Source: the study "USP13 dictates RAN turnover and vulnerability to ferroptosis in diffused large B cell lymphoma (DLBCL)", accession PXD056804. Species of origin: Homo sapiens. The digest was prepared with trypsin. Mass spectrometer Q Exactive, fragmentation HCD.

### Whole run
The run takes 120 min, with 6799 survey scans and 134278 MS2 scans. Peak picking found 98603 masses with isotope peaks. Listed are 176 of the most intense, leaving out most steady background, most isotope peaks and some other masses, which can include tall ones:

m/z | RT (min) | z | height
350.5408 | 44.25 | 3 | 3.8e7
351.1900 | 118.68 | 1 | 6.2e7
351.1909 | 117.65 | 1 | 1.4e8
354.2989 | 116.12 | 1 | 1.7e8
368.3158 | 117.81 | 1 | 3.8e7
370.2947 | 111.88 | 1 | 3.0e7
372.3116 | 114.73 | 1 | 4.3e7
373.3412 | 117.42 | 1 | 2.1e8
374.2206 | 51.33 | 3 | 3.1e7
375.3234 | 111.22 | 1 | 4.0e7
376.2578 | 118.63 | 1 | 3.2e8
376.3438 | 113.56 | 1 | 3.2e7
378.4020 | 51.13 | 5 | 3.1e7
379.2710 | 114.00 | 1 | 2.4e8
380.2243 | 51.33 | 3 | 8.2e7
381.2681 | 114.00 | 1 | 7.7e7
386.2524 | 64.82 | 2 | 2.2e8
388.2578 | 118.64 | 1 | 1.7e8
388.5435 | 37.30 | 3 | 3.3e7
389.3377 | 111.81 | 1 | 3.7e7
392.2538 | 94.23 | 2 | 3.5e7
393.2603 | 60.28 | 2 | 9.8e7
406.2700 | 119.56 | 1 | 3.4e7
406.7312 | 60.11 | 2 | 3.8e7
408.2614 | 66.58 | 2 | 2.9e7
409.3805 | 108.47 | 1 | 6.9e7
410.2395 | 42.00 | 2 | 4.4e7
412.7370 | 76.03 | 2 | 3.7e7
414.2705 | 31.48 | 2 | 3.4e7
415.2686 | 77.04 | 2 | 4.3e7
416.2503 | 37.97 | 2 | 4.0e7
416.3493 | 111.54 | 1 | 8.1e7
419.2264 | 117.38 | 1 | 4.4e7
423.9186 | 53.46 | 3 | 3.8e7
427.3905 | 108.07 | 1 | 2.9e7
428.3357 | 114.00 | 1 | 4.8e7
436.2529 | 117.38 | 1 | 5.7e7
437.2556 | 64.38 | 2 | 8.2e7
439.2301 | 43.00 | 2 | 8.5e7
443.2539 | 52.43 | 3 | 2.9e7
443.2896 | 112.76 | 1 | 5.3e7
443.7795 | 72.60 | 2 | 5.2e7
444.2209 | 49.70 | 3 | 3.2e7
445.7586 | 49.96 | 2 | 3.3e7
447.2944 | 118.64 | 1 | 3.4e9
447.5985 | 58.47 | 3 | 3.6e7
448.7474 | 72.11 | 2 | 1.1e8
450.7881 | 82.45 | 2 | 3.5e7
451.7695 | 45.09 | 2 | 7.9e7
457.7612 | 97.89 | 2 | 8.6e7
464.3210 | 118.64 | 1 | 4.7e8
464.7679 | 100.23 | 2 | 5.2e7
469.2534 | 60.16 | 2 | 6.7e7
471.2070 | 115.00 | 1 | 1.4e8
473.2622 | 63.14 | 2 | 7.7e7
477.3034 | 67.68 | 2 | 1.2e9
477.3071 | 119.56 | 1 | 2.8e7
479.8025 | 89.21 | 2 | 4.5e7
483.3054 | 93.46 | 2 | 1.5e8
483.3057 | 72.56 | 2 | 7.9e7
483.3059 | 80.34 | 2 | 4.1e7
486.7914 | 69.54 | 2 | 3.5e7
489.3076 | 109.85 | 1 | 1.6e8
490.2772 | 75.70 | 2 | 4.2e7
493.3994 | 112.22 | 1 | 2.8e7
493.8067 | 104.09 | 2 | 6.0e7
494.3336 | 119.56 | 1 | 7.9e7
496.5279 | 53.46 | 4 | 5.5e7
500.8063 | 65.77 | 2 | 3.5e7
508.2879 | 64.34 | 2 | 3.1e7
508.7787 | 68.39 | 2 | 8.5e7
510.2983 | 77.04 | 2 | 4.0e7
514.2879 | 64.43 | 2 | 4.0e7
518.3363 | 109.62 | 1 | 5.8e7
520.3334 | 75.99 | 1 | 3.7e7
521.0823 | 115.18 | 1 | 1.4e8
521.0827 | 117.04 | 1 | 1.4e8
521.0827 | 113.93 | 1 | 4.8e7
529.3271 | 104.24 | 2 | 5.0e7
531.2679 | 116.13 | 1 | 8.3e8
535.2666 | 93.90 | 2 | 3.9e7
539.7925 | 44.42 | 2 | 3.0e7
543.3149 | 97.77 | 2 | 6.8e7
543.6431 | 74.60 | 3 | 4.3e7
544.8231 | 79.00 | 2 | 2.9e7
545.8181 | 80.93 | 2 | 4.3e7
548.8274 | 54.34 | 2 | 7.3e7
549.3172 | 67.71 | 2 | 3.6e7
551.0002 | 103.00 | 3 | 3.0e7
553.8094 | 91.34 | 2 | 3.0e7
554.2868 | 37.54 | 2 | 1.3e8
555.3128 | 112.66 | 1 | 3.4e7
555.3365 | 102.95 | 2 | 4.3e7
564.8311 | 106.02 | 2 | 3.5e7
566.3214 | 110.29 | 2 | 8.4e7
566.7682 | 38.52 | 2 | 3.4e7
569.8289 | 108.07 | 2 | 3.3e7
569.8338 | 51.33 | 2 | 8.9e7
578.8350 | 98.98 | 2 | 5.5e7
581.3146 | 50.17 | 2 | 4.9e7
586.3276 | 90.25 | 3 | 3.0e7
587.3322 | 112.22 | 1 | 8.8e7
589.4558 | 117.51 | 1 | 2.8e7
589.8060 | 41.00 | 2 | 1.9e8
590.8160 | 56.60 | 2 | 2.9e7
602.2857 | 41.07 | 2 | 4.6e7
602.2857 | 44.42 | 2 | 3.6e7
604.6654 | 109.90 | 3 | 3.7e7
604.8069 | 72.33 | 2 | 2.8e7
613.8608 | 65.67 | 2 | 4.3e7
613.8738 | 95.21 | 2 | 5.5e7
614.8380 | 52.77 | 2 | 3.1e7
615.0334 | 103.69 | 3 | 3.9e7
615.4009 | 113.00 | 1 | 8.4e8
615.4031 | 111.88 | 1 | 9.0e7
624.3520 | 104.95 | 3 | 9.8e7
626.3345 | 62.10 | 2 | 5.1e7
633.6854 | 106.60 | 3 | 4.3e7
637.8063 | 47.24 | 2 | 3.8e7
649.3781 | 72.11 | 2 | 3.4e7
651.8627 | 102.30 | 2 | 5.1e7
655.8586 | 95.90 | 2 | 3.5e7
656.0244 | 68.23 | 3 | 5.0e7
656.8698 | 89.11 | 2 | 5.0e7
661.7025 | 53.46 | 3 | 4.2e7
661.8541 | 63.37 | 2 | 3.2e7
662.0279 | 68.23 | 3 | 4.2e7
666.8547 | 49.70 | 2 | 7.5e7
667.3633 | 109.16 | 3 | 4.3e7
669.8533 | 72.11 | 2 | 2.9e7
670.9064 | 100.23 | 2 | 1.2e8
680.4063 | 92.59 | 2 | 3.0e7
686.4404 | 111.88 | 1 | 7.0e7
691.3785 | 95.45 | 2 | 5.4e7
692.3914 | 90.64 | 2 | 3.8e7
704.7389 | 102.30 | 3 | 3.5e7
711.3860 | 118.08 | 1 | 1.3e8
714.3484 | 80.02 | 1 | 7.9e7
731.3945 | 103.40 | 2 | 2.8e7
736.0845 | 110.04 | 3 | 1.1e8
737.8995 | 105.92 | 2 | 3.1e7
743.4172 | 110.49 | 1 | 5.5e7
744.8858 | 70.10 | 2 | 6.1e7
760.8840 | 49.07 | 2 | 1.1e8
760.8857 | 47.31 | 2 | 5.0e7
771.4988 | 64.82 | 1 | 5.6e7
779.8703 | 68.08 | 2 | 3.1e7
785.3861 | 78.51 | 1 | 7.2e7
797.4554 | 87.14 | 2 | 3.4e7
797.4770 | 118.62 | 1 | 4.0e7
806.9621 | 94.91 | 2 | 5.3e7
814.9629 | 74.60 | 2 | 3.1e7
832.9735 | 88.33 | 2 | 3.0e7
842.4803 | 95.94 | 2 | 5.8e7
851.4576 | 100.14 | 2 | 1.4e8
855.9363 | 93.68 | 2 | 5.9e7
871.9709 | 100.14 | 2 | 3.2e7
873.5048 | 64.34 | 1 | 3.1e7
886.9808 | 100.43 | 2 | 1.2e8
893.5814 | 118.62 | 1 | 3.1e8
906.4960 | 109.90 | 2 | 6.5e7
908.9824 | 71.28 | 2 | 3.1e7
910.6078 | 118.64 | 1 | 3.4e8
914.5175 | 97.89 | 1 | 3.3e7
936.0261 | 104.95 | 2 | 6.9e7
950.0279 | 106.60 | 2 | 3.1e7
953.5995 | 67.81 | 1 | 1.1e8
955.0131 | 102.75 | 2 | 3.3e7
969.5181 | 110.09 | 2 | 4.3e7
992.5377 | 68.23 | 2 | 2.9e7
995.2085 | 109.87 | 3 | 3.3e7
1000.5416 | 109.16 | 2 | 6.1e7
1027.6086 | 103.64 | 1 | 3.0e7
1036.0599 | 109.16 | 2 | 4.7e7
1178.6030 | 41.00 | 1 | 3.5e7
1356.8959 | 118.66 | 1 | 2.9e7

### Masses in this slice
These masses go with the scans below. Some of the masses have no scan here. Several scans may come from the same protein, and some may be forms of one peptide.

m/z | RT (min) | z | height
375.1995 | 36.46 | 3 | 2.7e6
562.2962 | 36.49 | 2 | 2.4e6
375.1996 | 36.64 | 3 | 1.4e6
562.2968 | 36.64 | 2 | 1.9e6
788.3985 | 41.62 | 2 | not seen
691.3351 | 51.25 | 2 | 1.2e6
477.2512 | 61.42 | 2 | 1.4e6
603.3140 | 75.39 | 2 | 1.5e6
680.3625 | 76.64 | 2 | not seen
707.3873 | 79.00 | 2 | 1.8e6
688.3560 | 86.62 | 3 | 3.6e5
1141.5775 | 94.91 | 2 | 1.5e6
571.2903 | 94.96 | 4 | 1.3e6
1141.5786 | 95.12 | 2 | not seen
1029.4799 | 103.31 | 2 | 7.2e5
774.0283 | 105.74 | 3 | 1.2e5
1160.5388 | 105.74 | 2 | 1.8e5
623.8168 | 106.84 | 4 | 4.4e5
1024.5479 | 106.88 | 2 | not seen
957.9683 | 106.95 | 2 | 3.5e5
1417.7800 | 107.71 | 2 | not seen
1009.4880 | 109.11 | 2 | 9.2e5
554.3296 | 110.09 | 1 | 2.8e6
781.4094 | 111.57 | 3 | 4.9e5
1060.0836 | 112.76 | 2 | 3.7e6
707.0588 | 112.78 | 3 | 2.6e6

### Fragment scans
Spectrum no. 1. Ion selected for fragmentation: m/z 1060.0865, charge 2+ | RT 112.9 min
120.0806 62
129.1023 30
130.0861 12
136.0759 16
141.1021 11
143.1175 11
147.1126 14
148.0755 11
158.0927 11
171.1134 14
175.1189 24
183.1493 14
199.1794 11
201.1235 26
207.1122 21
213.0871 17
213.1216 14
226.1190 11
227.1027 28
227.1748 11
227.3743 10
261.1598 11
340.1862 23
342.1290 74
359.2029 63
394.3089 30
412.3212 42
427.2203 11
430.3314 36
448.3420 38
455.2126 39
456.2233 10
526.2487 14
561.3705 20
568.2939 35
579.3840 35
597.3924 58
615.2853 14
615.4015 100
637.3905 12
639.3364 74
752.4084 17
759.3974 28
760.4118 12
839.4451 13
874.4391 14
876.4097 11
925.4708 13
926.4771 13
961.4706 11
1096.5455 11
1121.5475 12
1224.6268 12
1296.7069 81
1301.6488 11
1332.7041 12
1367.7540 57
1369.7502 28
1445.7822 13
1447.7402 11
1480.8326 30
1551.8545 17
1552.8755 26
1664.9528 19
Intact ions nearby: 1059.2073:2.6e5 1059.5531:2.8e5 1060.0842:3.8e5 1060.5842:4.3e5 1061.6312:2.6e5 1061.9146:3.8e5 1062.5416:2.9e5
Peak annotations: 175.1189: y1 | 359.2029: y3 | 759.3974: y7 | 874.4391: y8 | 1296.7069: y12 | 1367.7540: y13 | 1480.8326: y14 | 1551.8545: y15 | 1664.9528: y16 | 213.0871: b2 | 342.1290: b3 | 455.2126: b4 | 568.2939: b5 | 639.3364: b6 | 752.4084: b7 | 158.0927: y1-NH3 | 456.2233: y4-H2O | 427.2203: a4 | 340.1862: internal PEI | 637.3905: internal PEILAI
Potential peptides:
#1 N(deam)PEILAIAPVLLDALTDPSR (confidence 98%)
From: Stalled ribosome sensor GCN1 (GCN1, Q92616)

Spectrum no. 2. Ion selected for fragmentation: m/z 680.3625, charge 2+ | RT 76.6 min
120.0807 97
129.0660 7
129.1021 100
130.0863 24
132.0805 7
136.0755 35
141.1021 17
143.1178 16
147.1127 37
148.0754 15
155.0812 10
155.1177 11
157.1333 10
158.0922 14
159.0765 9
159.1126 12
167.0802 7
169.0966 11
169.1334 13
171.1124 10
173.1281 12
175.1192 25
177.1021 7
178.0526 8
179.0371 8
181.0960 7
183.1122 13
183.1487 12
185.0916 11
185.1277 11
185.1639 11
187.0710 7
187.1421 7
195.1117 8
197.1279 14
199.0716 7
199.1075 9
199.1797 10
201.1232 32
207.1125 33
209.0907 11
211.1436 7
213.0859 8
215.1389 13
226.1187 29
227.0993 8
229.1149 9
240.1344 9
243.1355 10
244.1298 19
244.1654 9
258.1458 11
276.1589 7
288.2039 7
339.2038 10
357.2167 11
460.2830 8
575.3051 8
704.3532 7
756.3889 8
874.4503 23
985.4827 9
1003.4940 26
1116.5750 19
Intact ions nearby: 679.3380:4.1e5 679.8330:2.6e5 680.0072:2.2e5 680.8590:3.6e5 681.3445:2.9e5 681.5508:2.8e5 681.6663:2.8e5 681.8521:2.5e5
Peak annotations: 147.1127: y1 | 276.1589: y2 | 460.2830: y4 | 575.3051: y5 | 704.3532: y6 | 874.4503: y8 | 1003.4940: y9 | 1116.5750: y10 | 244.1298: b2 | 357.2167: b3 | 129.1021: y1-H2O | 130.0863: y1-NH3 | 258.1458: y2-H2O | 985.4827: y9-H2O | 226.1187: b2-H2O | 227.0993: b2-NH3 | 339.2038: b3-H2O
Potential peptides:
#1 N(deam)KLEGLEDALQ(deam)K (confidence 98%)
From: Keratin, type II cytoskeletal 6C (KRT6C, P48668) (or a close relative), a common contaminant

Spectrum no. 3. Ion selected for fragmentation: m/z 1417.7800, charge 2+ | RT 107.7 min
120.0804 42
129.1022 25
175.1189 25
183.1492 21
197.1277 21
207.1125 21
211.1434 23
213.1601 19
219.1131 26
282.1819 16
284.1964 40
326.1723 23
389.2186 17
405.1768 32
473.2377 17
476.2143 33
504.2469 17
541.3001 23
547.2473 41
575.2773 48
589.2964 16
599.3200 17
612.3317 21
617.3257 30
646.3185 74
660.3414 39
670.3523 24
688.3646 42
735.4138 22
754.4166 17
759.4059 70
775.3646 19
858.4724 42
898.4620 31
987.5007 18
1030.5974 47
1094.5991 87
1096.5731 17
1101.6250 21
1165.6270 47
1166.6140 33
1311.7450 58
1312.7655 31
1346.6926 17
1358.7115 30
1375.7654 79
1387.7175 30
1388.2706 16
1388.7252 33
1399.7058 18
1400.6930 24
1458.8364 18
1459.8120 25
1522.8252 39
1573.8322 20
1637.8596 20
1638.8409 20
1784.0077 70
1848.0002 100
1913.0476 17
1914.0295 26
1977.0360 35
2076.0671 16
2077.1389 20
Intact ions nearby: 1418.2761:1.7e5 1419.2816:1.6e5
Peak annotations: 735.4138: y7 | 898.4620: y8 | 1094.5991: y10 | 1165.6270: y11 | 1375.7654: y13 | 1522.8252: y14 | 1637.8596: y15 | 1848.0002: y17 | 1977.0360: y18 | 2076.0671: y19 | 213.1601: b2 | 284.1964: b3 | 617.3257: b6 | 688.3646: b7 | 759.4059: b8 | 858.4724: b9 | 987.5007: b10 | 129.1022: y1-H2O | 1030.5974: y10-CH4SO | 1101.6250: y11-CH4SO | 1458.8364: y14-CH4SO | 1784.0077: y17-CH4SO | 1913.0476: y18-CH4SO | 599.3200: b6-H2O | 670.3523: b7-H2O | 183.1492: internal PI-CO | 197.1277: internal PV | 211.1434: internal PI | 219.1131: internal AF | 282.1819: internal PIA | 326.1723: internal VEP | 389.2186: internal VAFA | 405.1768: internal AFAD | 473.2377: internal PIDF | 589.2964: internal PVYAAS | 120.0804: Imm-F
Potential peptides:
#1 IVAFADAAVEPIDFPIAPVYAASM(ox)VLK (confidence 90%)
From: Acetyl-CoA acetyltransferase, mitochondrial (ACAT1, P24752)

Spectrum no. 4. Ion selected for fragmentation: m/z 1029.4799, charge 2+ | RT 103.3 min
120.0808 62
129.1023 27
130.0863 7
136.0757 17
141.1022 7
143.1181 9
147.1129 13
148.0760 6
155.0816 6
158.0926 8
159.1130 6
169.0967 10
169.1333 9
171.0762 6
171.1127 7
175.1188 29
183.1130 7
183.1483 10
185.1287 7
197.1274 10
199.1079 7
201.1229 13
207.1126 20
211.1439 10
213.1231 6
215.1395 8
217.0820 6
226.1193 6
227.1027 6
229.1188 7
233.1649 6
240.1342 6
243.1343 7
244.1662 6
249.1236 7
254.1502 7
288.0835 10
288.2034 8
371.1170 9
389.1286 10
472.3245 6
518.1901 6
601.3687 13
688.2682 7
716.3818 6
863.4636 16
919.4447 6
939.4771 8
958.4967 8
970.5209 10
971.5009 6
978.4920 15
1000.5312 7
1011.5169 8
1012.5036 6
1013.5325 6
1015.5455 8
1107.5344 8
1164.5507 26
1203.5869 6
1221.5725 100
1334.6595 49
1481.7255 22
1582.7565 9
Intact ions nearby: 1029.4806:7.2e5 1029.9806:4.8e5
Peak annotations: 175.1188: y1 | 288.2034: y2 | 472.3245: y4 | 601.3687: y5 | 863.4636: y7 | 978.4920: y8 | 1107.5344: y9 | 1164.5507: y10 | 1221.5725: y11 | 1334.6595: y12 | 1481.7255: y13 | 158.0926: y1-NH3 | 171.0762: b2-H2O | 143.1181: internal LG-CO | 171.1127: internal LG | 185.1287: internal AL | 217.0820: internal DT | 249.1236: internal TF | 120.0808: Imm-F
Potential peptides:
#1 STNGDTFLGGEDFDQ(deam)ALLR selected as M+1 (confidence 45%)
#2 STN(deam)GDTFLGGEDFDQ(deam)ALLR (confidence 40%)
The extra dalton could be deamidation or an isotope peak.
From: Stress-70 protein, mitochondrial (HSPA9, P38646)

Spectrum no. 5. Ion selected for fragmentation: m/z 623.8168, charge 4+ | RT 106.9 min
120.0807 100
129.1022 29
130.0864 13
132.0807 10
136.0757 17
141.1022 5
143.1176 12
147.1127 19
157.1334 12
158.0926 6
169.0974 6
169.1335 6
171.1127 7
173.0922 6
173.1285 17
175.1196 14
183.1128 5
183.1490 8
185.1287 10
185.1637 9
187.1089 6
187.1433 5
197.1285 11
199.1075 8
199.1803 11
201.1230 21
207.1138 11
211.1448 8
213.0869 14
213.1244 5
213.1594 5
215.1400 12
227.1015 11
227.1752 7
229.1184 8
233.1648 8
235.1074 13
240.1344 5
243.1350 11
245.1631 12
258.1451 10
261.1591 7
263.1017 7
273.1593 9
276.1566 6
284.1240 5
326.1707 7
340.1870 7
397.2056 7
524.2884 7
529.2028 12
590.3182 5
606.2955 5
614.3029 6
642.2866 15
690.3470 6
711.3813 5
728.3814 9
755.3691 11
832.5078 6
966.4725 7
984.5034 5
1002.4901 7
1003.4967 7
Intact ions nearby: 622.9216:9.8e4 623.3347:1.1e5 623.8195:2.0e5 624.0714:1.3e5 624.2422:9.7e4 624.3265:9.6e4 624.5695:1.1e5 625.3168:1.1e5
Peak annotations: 147.1127: y1 | 276.1566: y2 | 1002.4901: y8 | 263.1017: b2 | 529.2028: b4 | 642.2866: b5 | 755.3691: b6 | 129.1022: y1-H2O | 130.0864: y1-NH3 | 258.1451: y2-H2O | 235.1074: a2 | 284.1240: internal PDA | 326.1707: internal IPD | 340.1870: internal PEL | 397.2056: internal IPDA | 120.0807: Imm-F | 1003.4967: y8 isotope
Potential peptides:
#1 N(deam)FEHLIPDAPELIHDFLVN(deam)EK (confidence 85%)
From: Coatomer subunit beta (COPB1, P53618)

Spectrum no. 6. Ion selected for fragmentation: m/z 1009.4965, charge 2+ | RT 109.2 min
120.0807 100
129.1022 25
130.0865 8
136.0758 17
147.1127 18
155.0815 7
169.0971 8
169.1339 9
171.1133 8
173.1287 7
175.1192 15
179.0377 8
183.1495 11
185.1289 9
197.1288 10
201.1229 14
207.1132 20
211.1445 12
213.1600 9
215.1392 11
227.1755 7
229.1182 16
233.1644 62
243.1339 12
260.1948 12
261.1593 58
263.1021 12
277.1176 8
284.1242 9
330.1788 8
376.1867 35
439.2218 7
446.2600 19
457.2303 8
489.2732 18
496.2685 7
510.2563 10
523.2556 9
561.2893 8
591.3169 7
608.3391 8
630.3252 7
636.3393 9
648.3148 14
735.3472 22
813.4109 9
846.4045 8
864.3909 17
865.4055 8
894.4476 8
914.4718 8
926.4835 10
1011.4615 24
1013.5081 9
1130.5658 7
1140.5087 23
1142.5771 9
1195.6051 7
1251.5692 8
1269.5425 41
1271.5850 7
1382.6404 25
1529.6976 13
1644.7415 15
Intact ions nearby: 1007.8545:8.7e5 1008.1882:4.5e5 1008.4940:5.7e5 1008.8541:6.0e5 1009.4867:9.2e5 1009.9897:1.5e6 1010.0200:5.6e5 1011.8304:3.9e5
Peak annotations: 147.1127: y1 | 260.1948: y2 | 446.2600: y4 | 561.2893: y5 | 648.3148: y6 | 735.3472: y7 | 864.3909: y8 | 1011.4615: y9 | 1140.5087: y10 | 1269.5425: y11 | 1382.6404: y12 | 1529.6976: y13 | 1644.7415: y14 | 261.1593: b2 | 489.2732: b4 | 636.3393: b5 | 129.1022: y1-H2O | 130.0865: y1-NH3 | 233.1644: a2 | 608.3391: a5 | 201.1229: internal LD-CO | 215.1392: internal LE-CO | 229.1182: internal LD | 243.1339: internal LE | 263.1021: internal DF | 277.1176: internal EF | 376.1867: internal FLD | 523.2556: internal FLDF | 120.0807: Imm-F
Potential peptides:
#1 LFLDFLEEFQ(deam)SSDGEIK (confidence 99%)
From: DNA replication licensing factor MCM6 (MCM6, Q14566)

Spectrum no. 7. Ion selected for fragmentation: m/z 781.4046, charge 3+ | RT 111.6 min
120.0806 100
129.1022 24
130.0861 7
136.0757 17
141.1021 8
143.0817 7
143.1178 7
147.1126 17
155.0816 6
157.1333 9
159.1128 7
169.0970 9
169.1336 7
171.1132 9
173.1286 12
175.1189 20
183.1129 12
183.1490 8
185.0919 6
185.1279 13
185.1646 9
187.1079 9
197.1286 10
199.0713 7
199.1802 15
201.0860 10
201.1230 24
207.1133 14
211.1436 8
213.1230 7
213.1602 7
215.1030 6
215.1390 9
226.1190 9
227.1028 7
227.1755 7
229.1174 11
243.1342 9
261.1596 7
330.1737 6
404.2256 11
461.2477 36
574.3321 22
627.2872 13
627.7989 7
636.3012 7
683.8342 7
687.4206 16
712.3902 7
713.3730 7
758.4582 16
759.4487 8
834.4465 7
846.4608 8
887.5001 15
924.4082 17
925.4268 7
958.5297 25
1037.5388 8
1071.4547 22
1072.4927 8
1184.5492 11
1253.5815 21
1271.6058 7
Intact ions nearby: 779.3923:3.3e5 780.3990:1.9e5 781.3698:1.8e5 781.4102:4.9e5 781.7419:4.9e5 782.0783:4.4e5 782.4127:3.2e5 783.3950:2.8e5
Peak annotations: 175.1189: y1 | 404.2256: y4 | 461.2477: y5 | 574.3321: y6 | 687.4206: y7 | 758.4582: y8 | 887.5001: y9 | 958.5297: y10 | 924.4082: b9 | 1071.4547: b10 | 1184.5492: b11 | 1271.6058: b12 | 636.3012: b12 2+ | 330.1737: y3-NH3 | 1253.5815: b12-H2O | 627.2872: b12-H2O 2+ | 683.8342: b13-H2O 2+ | 143.1178: internal LG-CO | 157.1333: internal IA-CO | 171.1132: internal LG | 173.1286: internal IS-CO | 183.1129: internal IS-H2O | 185.1279: internal IA | 199.1802: internal LL-CO | 201.0860: internal AQ(deam) | 201.1230: internal IS | 227.1755: internal LL | 229.1174: internal DI | 261.1596: internal LF | 120.0806: Imm-F
Potential peptides:
#1 DGADIHSDLFISIAQ(deam)ALLGGTAR (confidence 99%)
From: DnaJ homolog subfamily A member 3, mitochondrial (DNAJA3, Q96EY1)

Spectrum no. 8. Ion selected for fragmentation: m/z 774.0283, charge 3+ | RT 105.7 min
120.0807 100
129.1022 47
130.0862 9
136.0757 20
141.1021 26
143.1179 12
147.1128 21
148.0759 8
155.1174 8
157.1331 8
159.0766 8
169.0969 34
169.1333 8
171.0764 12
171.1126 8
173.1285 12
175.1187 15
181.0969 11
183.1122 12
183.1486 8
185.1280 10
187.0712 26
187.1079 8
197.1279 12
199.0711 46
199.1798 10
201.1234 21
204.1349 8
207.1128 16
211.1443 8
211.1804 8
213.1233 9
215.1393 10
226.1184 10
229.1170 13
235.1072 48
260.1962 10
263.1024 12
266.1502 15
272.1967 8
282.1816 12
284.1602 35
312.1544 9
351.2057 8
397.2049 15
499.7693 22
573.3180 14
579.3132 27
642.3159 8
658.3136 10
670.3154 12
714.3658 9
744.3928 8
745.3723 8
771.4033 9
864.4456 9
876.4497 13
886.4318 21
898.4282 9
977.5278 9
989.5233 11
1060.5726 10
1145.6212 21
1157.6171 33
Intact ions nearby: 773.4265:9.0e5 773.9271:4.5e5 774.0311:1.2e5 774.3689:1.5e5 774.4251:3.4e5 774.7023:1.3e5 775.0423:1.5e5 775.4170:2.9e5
Peak annotations: 147.1128: y1 | 204.1349: y2 | 351.2057: y3 | 263.1024: b2 | 129.1022: y1-H2O | 130.0862: y1-NH3 | 187.1079: y2-NH3 | 235.1072: a2 | 120.0807: Imm-F
Potential peptides:
#1 N(deam)FGEEVDDESLKELFSQFGK selected as M+1 (confidence 40%)
From: Polyadenylate-binding protein 4 (PABPC4, Q13310), if the peptide is right

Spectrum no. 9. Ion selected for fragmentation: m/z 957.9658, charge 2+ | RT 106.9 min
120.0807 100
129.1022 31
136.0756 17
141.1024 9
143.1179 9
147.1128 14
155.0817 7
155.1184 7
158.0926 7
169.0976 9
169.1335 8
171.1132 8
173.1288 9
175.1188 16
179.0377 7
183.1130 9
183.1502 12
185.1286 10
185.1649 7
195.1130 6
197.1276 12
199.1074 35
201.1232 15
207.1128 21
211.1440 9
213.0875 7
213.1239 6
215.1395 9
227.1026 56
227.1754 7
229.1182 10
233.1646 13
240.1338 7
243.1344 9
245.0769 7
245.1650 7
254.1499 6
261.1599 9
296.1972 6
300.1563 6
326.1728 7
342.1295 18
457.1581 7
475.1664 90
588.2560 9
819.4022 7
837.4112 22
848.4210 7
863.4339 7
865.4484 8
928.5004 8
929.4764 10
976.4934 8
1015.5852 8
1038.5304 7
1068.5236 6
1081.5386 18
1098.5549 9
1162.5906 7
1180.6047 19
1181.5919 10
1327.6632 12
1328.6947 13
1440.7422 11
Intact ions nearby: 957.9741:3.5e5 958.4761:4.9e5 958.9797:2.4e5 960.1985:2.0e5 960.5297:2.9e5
Peak annotations: 475.1664: y4 | 588.2560: y5 | 261.1599: b2 | 837.4112: b7 | 1081.5386: b9 | 1180.6047: b10 | 1327.6632: b11 | 1440.7422: b12 | 457.1581: y4-H2O | 819.4022: b7-H2O | 1162.5906: b10-H2O | 233.1646: a2 | 342.1295: internal EDP | 120.0807: Imm-F
Potential peptides:
#1 LFGFKEDPFVFIPEDD (confidence 90%)
From: RNA cytosine C(5)-methyltransferase NSUN2 (NSUN2, Q08J23)

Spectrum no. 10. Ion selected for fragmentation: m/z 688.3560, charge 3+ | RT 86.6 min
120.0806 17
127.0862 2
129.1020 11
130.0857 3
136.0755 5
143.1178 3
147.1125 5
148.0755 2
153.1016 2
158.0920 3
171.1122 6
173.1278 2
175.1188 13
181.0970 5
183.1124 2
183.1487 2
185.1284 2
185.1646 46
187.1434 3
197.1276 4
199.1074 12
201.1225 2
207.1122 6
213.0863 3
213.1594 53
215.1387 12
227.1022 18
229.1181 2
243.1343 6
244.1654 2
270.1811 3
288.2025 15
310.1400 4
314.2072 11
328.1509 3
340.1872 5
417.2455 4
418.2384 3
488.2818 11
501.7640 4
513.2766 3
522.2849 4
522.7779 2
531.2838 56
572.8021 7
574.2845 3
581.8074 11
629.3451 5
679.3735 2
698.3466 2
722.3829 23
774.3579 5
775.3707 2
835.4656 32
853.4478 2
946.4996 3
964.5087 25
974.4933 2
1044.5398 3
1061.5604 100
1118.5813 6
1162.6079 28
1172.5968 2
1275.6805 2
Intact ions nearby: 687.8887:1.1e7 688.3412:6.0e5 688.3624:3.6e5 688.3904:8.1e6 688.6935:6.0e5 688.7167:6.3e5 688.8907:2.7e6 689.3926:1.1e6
Peak annotations: -
Potential peptides: unassigned

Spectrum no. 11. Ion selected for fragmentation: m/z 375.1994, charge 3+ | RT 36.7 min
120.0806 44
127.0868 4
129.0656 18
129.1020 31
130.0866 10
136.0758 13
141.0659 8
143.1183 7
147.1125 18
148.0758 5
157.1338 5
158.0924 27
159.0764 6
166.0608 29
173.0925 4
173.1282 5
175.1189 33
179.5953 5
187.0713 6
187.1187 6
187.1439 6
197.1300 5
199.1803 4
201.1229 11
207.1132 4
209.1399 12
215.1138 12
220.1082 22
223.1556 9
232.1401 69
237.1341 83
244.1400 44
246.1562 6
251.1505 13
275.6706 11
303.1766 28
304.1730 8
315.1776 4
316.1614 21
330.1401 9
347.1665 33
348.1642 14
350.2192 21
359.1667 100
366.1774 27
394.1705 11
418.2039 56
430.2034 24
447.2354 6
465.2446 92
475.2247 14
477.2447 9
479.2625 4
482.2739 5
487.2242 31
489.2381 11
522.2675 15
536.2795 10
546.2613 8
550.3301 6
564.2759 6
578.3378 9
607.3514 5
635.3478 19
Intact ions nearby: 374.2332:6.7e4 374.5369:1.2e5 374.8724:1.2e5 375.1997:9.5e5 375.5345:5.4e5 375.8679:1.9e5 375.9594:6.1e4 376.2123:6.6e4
Peak annotations: 246.1562: y2 | 303.1766: y3 | 418.2039: y4 | 489.2381: y5 | 546.2613: y6 | 237.1341: b2 | 350.2192: b3 | 465.2446: b4 | 635.3478: b6 | 447.2354: b4-H2O | 209.1399: a2 | 607.3514: a6 | 366.1774: internal HID | 479.2625: internal HIDI
Potential peptides:
#1 VHIDIGADGRA (confidence 99%)
From: Heterogeneous nuclear ribonucleoprotein H3 (HNRNPH3, P31942)

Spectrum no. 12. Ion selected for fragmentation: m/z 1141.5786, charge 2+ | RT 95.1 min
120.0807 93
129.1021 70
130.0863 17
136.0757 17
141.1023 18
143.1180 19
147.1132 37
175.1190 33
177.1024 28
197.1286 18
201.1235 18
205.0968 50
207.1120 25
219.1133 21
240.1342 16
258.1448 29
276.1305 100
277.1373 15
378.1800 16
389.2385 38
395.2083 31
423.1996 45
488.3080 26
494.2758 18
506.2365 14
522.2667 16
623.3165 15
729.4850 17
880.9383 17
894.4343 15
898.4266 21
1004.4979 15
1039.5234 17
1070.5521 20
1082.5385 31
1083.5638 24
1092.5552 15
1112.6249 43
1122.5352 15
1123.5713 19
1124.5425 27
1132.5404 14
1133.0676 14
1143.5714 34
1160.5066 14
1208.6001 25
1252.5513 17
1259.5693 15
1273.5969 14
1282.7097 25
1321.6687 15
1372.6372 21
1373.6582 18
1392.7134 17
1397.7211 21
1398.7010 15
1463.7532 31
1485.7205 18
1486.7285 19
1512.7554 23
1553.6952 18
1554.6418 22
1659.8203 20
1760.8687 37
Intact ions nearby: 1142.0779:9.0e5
Peak annotations: 147.1132: y1 | 389.2385: y3 | 488.3080: y4 | 729.4850: y6 | 1282.7097: y11 | 1397.7211: y12 | 1512.7554: y13 | 1659.8203: y14 | 1760.8687: y15 | 880.9383: y15 2+ | 1039.5234: y18 2+ | 205.0968: b2 | 276.1305: b3 | 423.1996: b4 | 522.2667: b5 | 623.3165: b6 | 129.1021: y1-H2O | 130.0863: y1-NH3 | 258.1448: y2-H2O | 177.1024: a2 | 395.2083: a4 | 494.2758: a5 | 1133.0676: prec-NH3 2+ | 201.1235: internal VT | 219.1133: internal FA | 120.0807: Imm-F
Potential peptides:
#1 GFAFVTFDDHDSVDKIVIQ(deam)K (confidence 95%)
From: Heterogeneous nuclear ribonucleoprotein A1 (HNRNPA1, P09651) (or a close relative)

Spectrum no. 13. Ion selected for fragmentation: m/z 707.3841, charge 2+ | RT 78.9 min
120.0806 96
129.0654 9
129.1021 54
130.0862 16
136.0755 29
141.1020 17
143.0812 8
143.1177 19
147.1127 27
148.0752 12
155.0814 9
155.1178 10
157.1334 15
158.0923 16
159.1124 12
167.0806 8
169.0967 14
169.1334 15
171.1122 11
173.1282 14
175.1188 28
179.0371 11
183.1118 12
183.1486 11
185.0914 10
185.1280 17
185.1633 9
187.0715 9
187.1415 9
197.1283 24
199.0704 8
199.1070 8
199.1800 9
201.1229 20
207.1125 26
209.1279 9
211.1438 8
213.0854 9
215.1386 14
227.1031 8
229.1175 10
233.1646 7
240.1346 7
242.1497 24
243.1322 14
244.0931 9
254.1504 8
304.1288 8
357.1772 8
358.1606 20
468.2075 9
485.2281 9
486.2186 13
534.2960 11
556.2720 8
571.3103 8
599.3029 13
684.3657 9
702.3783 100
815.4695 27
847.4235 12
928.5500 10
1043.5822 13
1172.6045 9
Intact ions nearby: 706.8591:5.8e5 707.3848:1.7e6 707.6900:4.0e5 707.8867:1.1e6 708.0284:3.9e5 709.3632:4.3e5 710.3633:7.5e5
Peak annotations: 147.1127: y1 | 534.2960: y6 | 702.3783: y8 | 815.4695: y9 | 928.5500: y10 | 1043.5822: y11 | 1172.6045: y12 | 129.0654: b2 | 242.1497: b3 | 486.2186: b5 | 599.3029: b6 | 129.1021: y1-H2O | 130.0862: y1-NH3 | 201.1229: y2-NH3 | 684.3657: y8-H2O | 468.2075: b5-H2O | 571.3103: a6 | 357.1772: internal PAST | 358.1606: internal LQ(deam)N(deam)
Potential peptides:
#1 GALQ(deam)N(deam)IIPASTGAAK (confidence 99%)
From: Glyceraldehyde-3-phosphate dehydrogenase (GAPDH, P04406)

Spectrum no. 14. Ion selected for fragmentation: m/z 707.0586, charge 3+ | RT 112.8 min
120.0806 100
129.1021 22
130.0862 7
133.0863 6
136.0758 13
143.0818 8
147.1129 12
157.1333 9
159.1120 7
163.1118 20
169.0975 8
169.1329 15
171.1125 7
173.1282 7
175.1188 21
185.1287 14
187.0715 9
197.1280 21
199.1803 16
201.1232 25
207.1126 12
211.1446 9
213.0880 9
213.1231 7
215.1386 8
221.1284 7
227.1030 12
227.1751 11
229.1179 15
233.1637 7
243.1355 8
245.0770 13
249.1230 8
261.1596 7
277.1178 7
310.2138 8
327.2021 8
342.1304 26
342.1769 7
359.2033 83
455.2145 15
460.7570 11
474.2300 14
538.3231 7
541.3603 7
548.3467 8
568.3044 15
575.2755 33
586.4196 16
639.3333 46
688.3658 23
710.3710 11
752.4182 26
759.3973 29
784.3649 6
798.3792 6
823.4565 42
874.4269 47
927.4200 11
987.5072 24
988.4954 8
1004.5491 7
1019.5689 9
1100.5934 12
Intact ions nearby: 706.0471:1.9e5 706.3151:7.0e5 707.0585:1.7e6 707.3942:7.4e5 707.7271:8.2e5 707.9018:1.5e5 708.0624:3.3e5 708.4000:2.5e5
Same neutral mass as scan 1, at another charge and at about the same time. Shared peaks include that scan's b4, b5, b6, b7, y1, y3, y7 and y8.
Peak annotations: 175.1188: y1 | 359.2033: y3 | 474.2300: y4 | 575.2755: y5 | 688.3658: y6 | 759.3973: y7 | 874.4269: y8 | 987.5072: y9 | 1100.5934: y10 | 213.0880: b2 | 342.1304: b3 | 455.2145: b4 | 568.3044: b5 | 639.3333: b6 | 752.4182: b7 | 823.4565: b8 | 1019.5689: b10 | 342.1769: y3-NH3 | 157.1333: internal LA-CO | 169.0975: internal AP | 169.1329: internal PV-CO | 185.1287: internal LA | 187.0715: internal DA | 197.1280: internal PV | 199.1803: internal IL-CO | 201.1232: internal LD-CO | 215.1386: internal LT | 227.1030: internal PE | 227.1751: internal IL | 229.1179: internal LD | 243.1355: internal EI | 310.2138: internal PVL | 538.3231: internal PVLLD
Potential peptides:
#1 N(deam)PEILAIAPVLLDALTDPSR (confidence 98%)
From: Stalled ribosome sensor GCN1 (GCN1, Q92616)

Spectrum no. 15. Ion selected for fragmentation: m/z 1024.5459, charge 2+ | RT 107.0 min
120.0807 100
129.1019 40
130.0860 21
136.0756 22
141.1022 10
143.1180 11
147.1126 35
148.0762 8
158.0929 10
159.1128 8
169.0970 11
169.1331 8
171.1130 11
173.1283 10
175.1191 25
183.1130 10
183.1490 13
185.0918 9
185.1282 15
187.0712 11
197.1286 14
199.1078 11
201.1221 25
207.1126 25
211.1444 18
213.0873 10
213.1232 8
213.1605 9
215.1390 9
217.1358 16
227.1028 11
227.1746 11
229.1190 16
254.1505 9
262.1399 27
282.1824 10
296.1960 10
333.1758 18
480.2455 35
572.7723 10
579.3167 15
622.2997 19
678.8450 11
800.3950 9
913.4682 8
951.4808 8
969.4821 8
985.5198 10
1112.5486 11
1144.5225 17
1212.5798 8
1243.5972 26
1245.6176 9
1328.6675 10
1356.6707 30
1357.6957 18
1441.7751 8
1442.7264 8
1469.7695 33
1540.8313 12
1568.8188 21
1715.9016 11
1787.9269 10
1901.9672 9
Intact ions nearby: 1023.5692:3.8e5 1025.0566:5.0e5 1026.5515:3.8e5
Peak annotations: 147.1126: y1 | 262.1399: y2 | 333.1758: y3 | 480.2455: y4 | 579.3167: y5 | 1144.5225: b10 | 572.7723: b10 2+ | 1243.5972: b11 | 622.2997: b11 2+ | 1356.6707: b12 | 678.8450: b12 2+ | 1469.7695: b13 | 1568.8188: b14 | 1715.9016: b15 | 1901.9672: b17 | 951.4808: b17 2+ | 129.1019: y1-H2O | 130.0860: y1-NH3 | 217.1358: a2 | 1441.7751: a13 | 1540.8313: a14 | 143.1180: internal AV-CO | 171.1130: internal AV | 185.1282: internal LA | 187.0712: internal DA | 213.1605: internal VL | 227.1746: internal LL | 120.0807: Imm-F
Potential peptides:
#1 MLAEDELRDAVLLVFAN(deam)K (confidence 90%)
From: ADP-ribosylation factor 1 (ARF1, P84077) (or a close relative)

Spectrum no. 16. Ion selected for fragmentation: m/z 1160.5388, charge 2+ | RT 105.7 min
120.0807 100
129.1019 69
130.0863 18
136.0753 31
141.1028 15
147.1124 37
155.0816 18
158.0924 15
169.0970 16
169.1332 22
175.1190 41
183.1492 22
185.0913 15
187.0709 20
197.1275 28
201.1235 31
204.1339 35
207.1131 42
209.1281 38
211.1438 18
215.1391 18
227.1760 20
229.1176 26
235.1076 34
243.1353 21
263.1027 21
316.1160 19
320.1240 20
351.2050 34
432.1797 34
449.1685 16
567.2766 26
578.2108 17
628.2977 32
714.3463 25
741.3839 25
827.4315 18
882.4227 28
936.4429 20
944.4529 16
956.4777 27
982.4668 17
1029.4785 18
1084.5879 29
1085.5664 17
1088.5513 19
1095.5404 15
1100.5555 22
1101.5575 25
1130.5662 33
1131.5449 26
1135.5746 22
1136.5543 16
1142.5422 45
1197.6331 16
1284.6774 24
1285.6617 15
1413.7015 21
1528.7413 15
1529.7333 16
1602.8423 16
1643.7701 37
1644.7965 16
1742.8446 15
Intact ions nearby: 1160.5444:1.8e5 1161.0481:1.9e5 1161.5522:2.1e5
Peak annotations: 147.1124: y1 | 204.1339: y2 | 351.2050: y3 | 567.2766: y5 | 714.3463: y6 | 827.4315: y7 | 956.4777: y8 | 1084.5879: y9 | 1197.6331: y10 | 1284.6774: y11 | 1413.7015: y12 | 1528.7413: y13 | 1643.7701: y14 | 1742.8446: y15 | 936.4429: y16 2+ | 1029.4785: y18 2+ | 263.1027: b2 | 320.1240: b3 | 449.1685: b4 | 578.2108: b5 | 129.1019: y1-H2O | 130.0863: y1-NH3 | 235.1076: a2 | 316.1160: internal GEE | 120.0807: Imm-F | 1529.7333: y13 isotope
Potential peptides:
#1 N(deam)FGEEVDDESLKELFSQ(deam)FGK (confidence 95%)
From: Polyadenylate-binding protein 4 (PABPC4, Q13310)

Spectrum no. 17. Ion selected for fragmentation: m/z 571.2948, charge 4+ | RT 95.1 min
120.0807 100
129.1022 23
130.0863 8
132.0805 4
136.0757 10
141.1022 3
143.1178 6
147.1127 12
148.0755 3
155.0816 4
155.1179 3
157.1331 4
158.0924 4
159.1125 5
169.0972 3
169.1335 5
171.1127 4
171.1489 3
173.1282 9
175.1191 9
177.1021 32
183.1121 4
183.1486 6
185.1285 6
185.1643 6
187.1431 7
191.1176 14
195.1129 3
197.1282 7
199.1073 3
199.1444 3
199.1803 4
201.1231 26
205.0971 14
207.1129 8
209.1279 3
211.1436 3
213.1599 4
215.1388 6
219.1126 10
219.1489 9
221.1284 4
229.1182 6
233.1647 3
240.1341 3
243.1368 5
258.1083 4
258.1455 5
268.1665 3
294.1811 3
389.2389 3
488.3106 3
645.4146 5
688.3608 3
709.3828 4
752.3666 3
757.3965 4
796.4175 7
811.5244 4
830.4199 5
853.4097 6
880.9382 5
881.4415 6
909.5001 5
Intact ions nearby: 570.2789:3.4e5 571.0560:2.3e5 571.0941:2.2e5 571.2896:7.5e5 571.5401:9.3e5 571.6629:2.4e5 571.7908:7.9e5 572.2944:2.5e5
Same neutral mass as scan 12, in a different charge state and at about the same time. Recurring here: scan 12's b2, y1, y3, y4 and y15 2+.
Peak annotations: 147.1127: y1 | 389.2389: y3 | 488.3106: y4 | 830.4199: y14 2+ | 880.9382: y15 2+ | 205.0971: b2 | 129.1022: y1-H2O | 130.0863: y1-NH3 | 258.1455: y2-H2O | 177.1021: a2 | 120.0807: Imm-F | 881.4415: y15 2+ isotope
Potential peptides:
#1 GFAFVTFDDHDSVDKIVIQ(deam)K (confidence 85%)
From: Heterogeneous nuclear ribonucleoprotein A1 (HNRNPA1, P09651) (or a close relative)

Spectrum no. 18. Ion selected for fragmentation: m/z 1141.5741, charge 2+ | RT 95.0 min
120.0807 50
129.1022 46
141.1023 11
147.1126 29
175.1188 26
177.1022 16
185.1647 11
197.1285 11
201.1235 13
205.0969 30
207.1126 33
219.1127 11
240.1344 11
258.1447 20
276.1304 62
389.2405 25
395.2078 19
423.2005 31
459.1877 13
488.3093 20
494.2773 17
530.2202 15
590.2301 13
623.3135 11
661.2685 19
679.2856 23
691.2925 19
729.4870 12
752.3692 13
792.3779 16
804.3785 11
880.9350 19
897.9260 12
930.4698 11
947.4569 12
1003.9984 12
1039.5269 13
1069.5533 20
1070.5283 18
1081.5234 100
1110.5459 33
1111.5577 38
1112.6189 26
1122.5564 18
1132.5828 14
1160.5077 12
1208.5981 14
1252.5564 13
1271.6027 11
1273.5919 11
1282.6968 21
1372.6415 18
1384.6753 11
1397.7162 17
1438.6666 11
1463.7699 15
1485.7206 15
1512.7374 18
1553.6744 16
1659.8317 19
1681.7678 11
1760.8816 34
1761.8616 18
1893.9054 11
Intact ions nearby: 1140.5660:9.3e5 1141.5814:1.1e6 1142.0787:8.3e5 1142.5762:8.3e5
The same precursor as scan 12 and at about the same time. Shared peaks include that scan's y6, y11, y12, y13, y14, y15, y15 2+ and y18 2+.
Peak annotations: 147.1126: y1 | 389.2405: y3 | 488.3093: y4 | 729.4870: y6 | 1282.6968: y11 | 1397.7162: y12 | 1512.7374: y13 | 1659.8317: y14 | 1760.8816: y15 | 880.9350: y15 2+ | 930.4698: y16 2+ | 1039.5269: y18 2+ | 205.0969: b2 | 276.1304: b3 | 423.2005: b4 | 623.3135: b6 | 1553.6744: b14 | 1681.7678: b15 | 897.9260: b16 2+ | 1893.9054: b17 | 947.4569: b17 2+ | 1003.9984: b18 2+ | 129.1022: y1-H2O | 258.1447: y2-H2O | 752.3692: b7-H2O | 661.2685: b12-H2O 2+ | 177.1022: a2 | 395.2078: a4 | 1132.5828: prec-H2O 2+ | 201.1235: internal VT | 219.1127: internal FA | 120.0807: Imm-F
Potential peptides:
#1 GFAFVTFDDHDSVDKIVIQ(deam)K (confidence 98%)
From: Heterogeneous nuclear ribonucleoprotein A1 (HNRNPA1, P09651) (or a close relative)

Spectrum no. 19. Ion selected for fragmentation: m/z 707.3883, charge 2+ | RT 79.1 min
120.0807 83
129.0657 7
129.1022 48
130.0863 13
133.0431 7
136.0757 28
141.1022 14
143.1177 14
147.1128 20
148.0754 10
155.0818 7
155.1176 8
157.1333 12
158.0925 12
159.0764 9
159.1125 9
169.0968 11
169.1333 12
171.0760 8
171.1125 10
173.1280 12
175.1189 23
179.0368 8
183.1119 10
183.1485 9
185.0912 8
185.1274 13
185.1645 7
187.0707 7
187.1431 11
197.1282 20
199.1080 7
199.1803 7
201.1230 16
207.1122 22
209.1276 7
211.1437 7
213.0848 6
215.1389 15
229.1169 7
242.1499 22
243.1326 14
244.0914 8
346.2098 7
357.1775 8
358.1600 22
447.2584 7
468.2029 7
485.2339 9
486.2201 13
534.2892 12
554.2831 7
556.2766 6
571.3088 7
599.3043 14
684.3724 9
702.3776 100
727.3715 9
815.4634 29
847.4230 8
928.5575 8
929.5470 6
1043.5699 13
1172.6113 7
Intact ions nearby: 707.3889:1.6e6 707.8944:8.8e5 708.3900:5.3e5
Same precursor as scan 13 and at about the same time. The peaks in common include that scan's b6, y1, y6, y8, y9, y10, y11 and y12.
Peak annotations: 147.1128: y1 | 346.2098: y4 | 447.2584: y5 | 534.2892: y6 | 702.3776: y8 | 815.4634: y9 | 928.5575: y10 | 1043.5699: y11 | 1172.6113: y12 | 129.0657: b2 | 242.1499: b3 | 486.2201: b5 | 599.3043: b6 | 129.1022: y1-H2O | 130.0863: y1-NH3 | 201.1230: y2-NH3 | 684.3724: y8-H2O | 468.2029: b5-H2O | 571.3088: a6 | 357.1775: internal PAST | 358.1600: internal LQ(deam)N(deam) | 485.2339: internal PASTGA
Potential peptides:
#1 GALQ(deam)N(deam)IIPASTGAAK (confidence 98%)
From: Glyceraldehyde-3-phosphate dehydrogenase (GAPDH, P04406)

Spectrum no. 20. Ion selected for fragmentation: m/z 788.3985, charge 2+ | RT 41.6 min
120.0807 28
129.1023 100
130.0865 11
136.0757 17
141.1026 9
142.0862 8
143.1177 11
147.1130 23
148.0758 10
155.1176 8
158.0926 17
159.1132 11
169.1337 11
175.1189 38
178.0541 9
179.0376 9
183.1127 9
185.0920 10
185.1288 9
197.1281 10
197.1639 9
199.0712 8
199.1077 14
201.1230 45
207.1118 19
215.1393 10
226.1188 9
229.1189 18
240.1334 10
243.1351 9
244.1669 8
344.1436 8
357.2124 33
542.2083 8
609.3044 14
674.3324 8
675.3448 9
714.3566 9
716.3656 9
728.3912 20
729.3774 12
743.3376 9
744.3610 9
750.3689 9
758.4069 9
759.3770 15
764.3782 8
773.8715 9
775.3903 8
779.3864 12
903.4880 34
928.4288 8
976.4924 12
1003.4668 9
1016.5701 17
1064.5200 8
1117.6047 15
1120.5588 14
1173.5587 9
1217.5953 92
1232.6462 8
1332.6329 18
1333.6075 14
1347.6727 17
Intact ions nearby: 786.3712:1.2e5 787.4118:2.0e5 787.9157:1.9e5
Peak annotations: 147.1130: y1 | 903.4880: y7 | 1016.5701: y8 | 1117.6047: y9 | 1232.6462: y10 | 1347.6727: y11 | 674.3324: y11 2+ | 229.1189: b2 | 344.1436: b3 | 129.1023: y1-H2O | 130.0865: y1-NH3 | 542.2083: b5-H2O | 201.1230: a2 | 779.3864: prec-H2O 2+
Potential peptides:
#1 N(deam)LDDTIDDEKLRK (confidence 95%)
From: Polyadenylate-binding protein 4 (PABPC4, Q13310)

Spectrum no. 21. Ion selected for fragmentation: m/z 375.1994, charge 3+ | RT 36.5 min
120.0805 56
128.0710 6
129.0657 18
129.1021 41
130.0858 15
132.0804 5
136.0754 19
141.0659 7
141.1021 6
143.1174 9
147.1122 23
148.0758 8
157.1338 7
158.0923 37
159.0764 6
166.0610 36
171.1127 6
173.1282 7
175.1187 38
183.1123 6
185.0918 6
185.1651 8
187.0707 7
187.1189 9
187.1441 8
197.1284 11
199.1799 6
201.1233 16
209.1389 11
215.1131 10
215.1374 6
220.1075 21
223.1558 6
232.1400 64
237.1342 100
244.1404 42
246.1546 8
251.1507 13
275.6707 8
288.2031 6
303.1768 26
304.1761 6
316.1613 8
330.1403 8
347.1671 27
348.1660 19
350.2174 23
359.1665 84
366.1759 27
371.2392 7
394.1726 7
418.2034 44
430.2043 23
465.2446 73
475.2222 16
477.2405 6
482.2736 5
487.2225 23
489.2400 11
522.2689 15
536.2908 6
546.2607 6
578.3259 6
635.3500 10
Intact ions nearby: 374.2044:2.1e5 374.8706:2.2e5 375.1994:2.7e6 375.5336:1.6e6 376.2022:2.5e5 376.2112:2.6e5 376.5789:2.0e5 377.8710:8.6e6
The same precursor as scan 11 and at about the same time. Recurring here: scan 11's b3, b4, b6, y2, y3, y4, y5 and y6.
Peak annotations: 246.1546: y2 | 303.1768: y3 | 418.2034: y4 | 489.2400: y5 | 546.2607: y6 | 237.1342: b2 | 350.2174: b3 | 465.2446: b4 | 578.3259: b5 | 635.3500: b6 | 209.1389: a2 | 366.1759: internal HID
Potential peptides:
#1 VHIDIGADGRA (confidence 99%)
From: Heterogeneous nuclear ribonucleoprotein H3 (HNRNPH3, P31942)

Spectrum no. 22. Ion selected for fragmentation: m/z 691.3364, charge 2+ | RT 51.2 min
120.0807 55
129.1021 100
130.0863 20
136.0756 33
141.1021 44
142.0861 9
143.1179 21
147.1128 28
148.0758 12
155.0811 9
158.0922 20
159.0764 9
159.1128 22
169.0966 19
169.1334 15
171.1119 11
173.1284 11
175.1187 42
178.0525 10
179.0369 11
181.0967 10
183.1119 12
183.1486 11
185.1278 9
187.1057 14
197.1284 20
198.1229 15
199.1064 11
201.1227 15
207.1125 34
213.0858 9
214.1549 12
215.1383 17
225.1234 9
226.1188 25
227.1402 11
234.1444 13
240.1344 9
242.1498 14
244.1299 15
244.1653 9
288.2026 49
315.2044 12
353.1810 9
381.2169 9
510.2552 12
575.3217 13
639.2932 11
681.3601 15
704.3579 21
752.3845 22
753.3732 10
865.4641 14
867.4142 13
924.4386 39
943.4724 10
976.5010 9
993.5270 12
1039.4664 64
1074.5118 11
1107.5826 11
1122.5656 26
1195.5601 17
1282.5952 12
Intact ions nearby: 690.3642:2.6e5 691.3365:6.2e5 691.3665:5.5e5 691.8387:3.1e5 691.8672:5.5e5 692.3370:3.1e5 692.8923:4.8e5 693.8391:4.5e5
Peak annotations: 175.1187: y1 | 288.2026: y2 | 575.3217: y5 | 704.3579: y6 | 867.4142: y7 | 924.4386: y8 | 1039.4664: y9 | 1195.5601: y11 | 1282.5952: y12 | 187.1057: b2 | 244.1299: b3 | 158.0922: y1-NH3 | 169.0966: b2-H2O | 226.1188: b3-H2O | 159.1128: a2 | 136.0756: Imm-Y
Potential peptides:
#1 VSGVDGYETEGIR (confidence 99%)
From: DNA replication licensing factor MCM6 (MCM6, Q14566)

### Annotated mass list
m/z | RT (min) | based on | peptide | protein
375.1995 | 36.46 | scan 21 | VHIDIGADGRA | HNRNPH3
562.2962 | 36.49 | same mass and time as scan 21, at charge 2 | VHIDIGADGRA | HNRNPH3
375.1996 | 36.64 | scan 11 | VHIDIGADGRA | HNRNPH3
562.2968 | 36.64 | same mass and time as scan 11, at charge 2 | VHIDIGADGRA | HNRNPH3
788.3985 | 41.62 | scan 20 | N(deam)LDDTIDDEKLRK | PABPC4
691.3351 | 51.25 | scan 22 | VSGVDGYETEGIR | MCM6
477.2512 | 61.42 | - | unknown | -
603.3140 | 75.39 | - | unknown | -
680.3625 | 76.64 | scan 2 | N(deam)KLEGLEDALQ(deam)K | KRT6C (or a close relative), a contaminant
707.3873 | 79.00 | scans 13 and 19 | GALQ(deam)N(deam)IIPASTGAAK | GAPDH
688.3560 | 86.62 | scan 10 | unknown | -
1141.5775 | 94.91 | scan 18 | GFAFVTFDDHDSVDKIVIQ(deam)K | HNRNPA1 (or a close relative)
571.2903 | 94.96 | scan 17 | GFAFVTFDDHDSVDKIVIQ(deam)K | HNRNPA1 (or a close relative)
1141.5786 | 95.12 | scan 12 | GFAFVTFDDHDSVDKIVIQ(deam)K | HNRNPA1 (or a close relative)
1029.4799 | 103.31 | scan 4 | STNGDTFLGGEDFDQ(deam)ALLR selected as M+1 (uncertain) | HSPA9
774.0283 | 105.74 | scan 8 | N(deam)FGEEVDDESLKELFSQFGK selected as M+1 (only a guess) | PABPC4, if the peptide is right
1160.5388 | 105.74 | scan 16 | N(deam)FGEEVDDESLKELFSQ(deam)FGK | PABPC4
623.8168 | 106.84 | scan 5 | N(deam)FEHLIPDAPELIHDFLVN(deam)EK | COPB1
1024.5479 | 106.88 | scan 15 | MLAEDELRDAVLLVFAN(deam)K | ARF1 (or a close relative)
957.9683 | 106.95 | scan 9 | LFGFKEDPFVFIPEDD | NSUN2
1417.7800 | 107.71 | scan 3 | IVAFADAAVEPIDFPIAPVYAASM(ox)VLK | ACAT1
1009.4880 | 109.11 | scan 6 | LFLDFLEEFQ(deam)SSDGEIK | MCM6
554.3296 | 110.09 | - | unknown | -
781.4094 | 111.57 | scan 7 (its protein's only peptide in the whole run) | DGADIHSDLFISIAQ(deam)ALLGGTAR | DNAJA3 (rests on one peptide)
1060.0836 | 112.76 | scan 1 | N(deam)PEILAIAPVLLDALTDPSR | GCN1
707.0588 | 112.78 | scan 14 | N(deam)PEILAIAPVLLDALTDPSR | GCN1

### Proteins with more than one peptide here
- Scans 6 and 22: 2 peptides of DNA replication licensing factor MCM6 (MCM6, Q14566). These scans cover residues 29-45 and 270-282 of its 821 residues.
- Scans 16 and 20: 2 peptides of Polyadenylate-binding protein 4 (PABPC4, Q13310). These scans cover residues 197-216 and 300-312 of its 644 residues. Scan 8 may belong here too.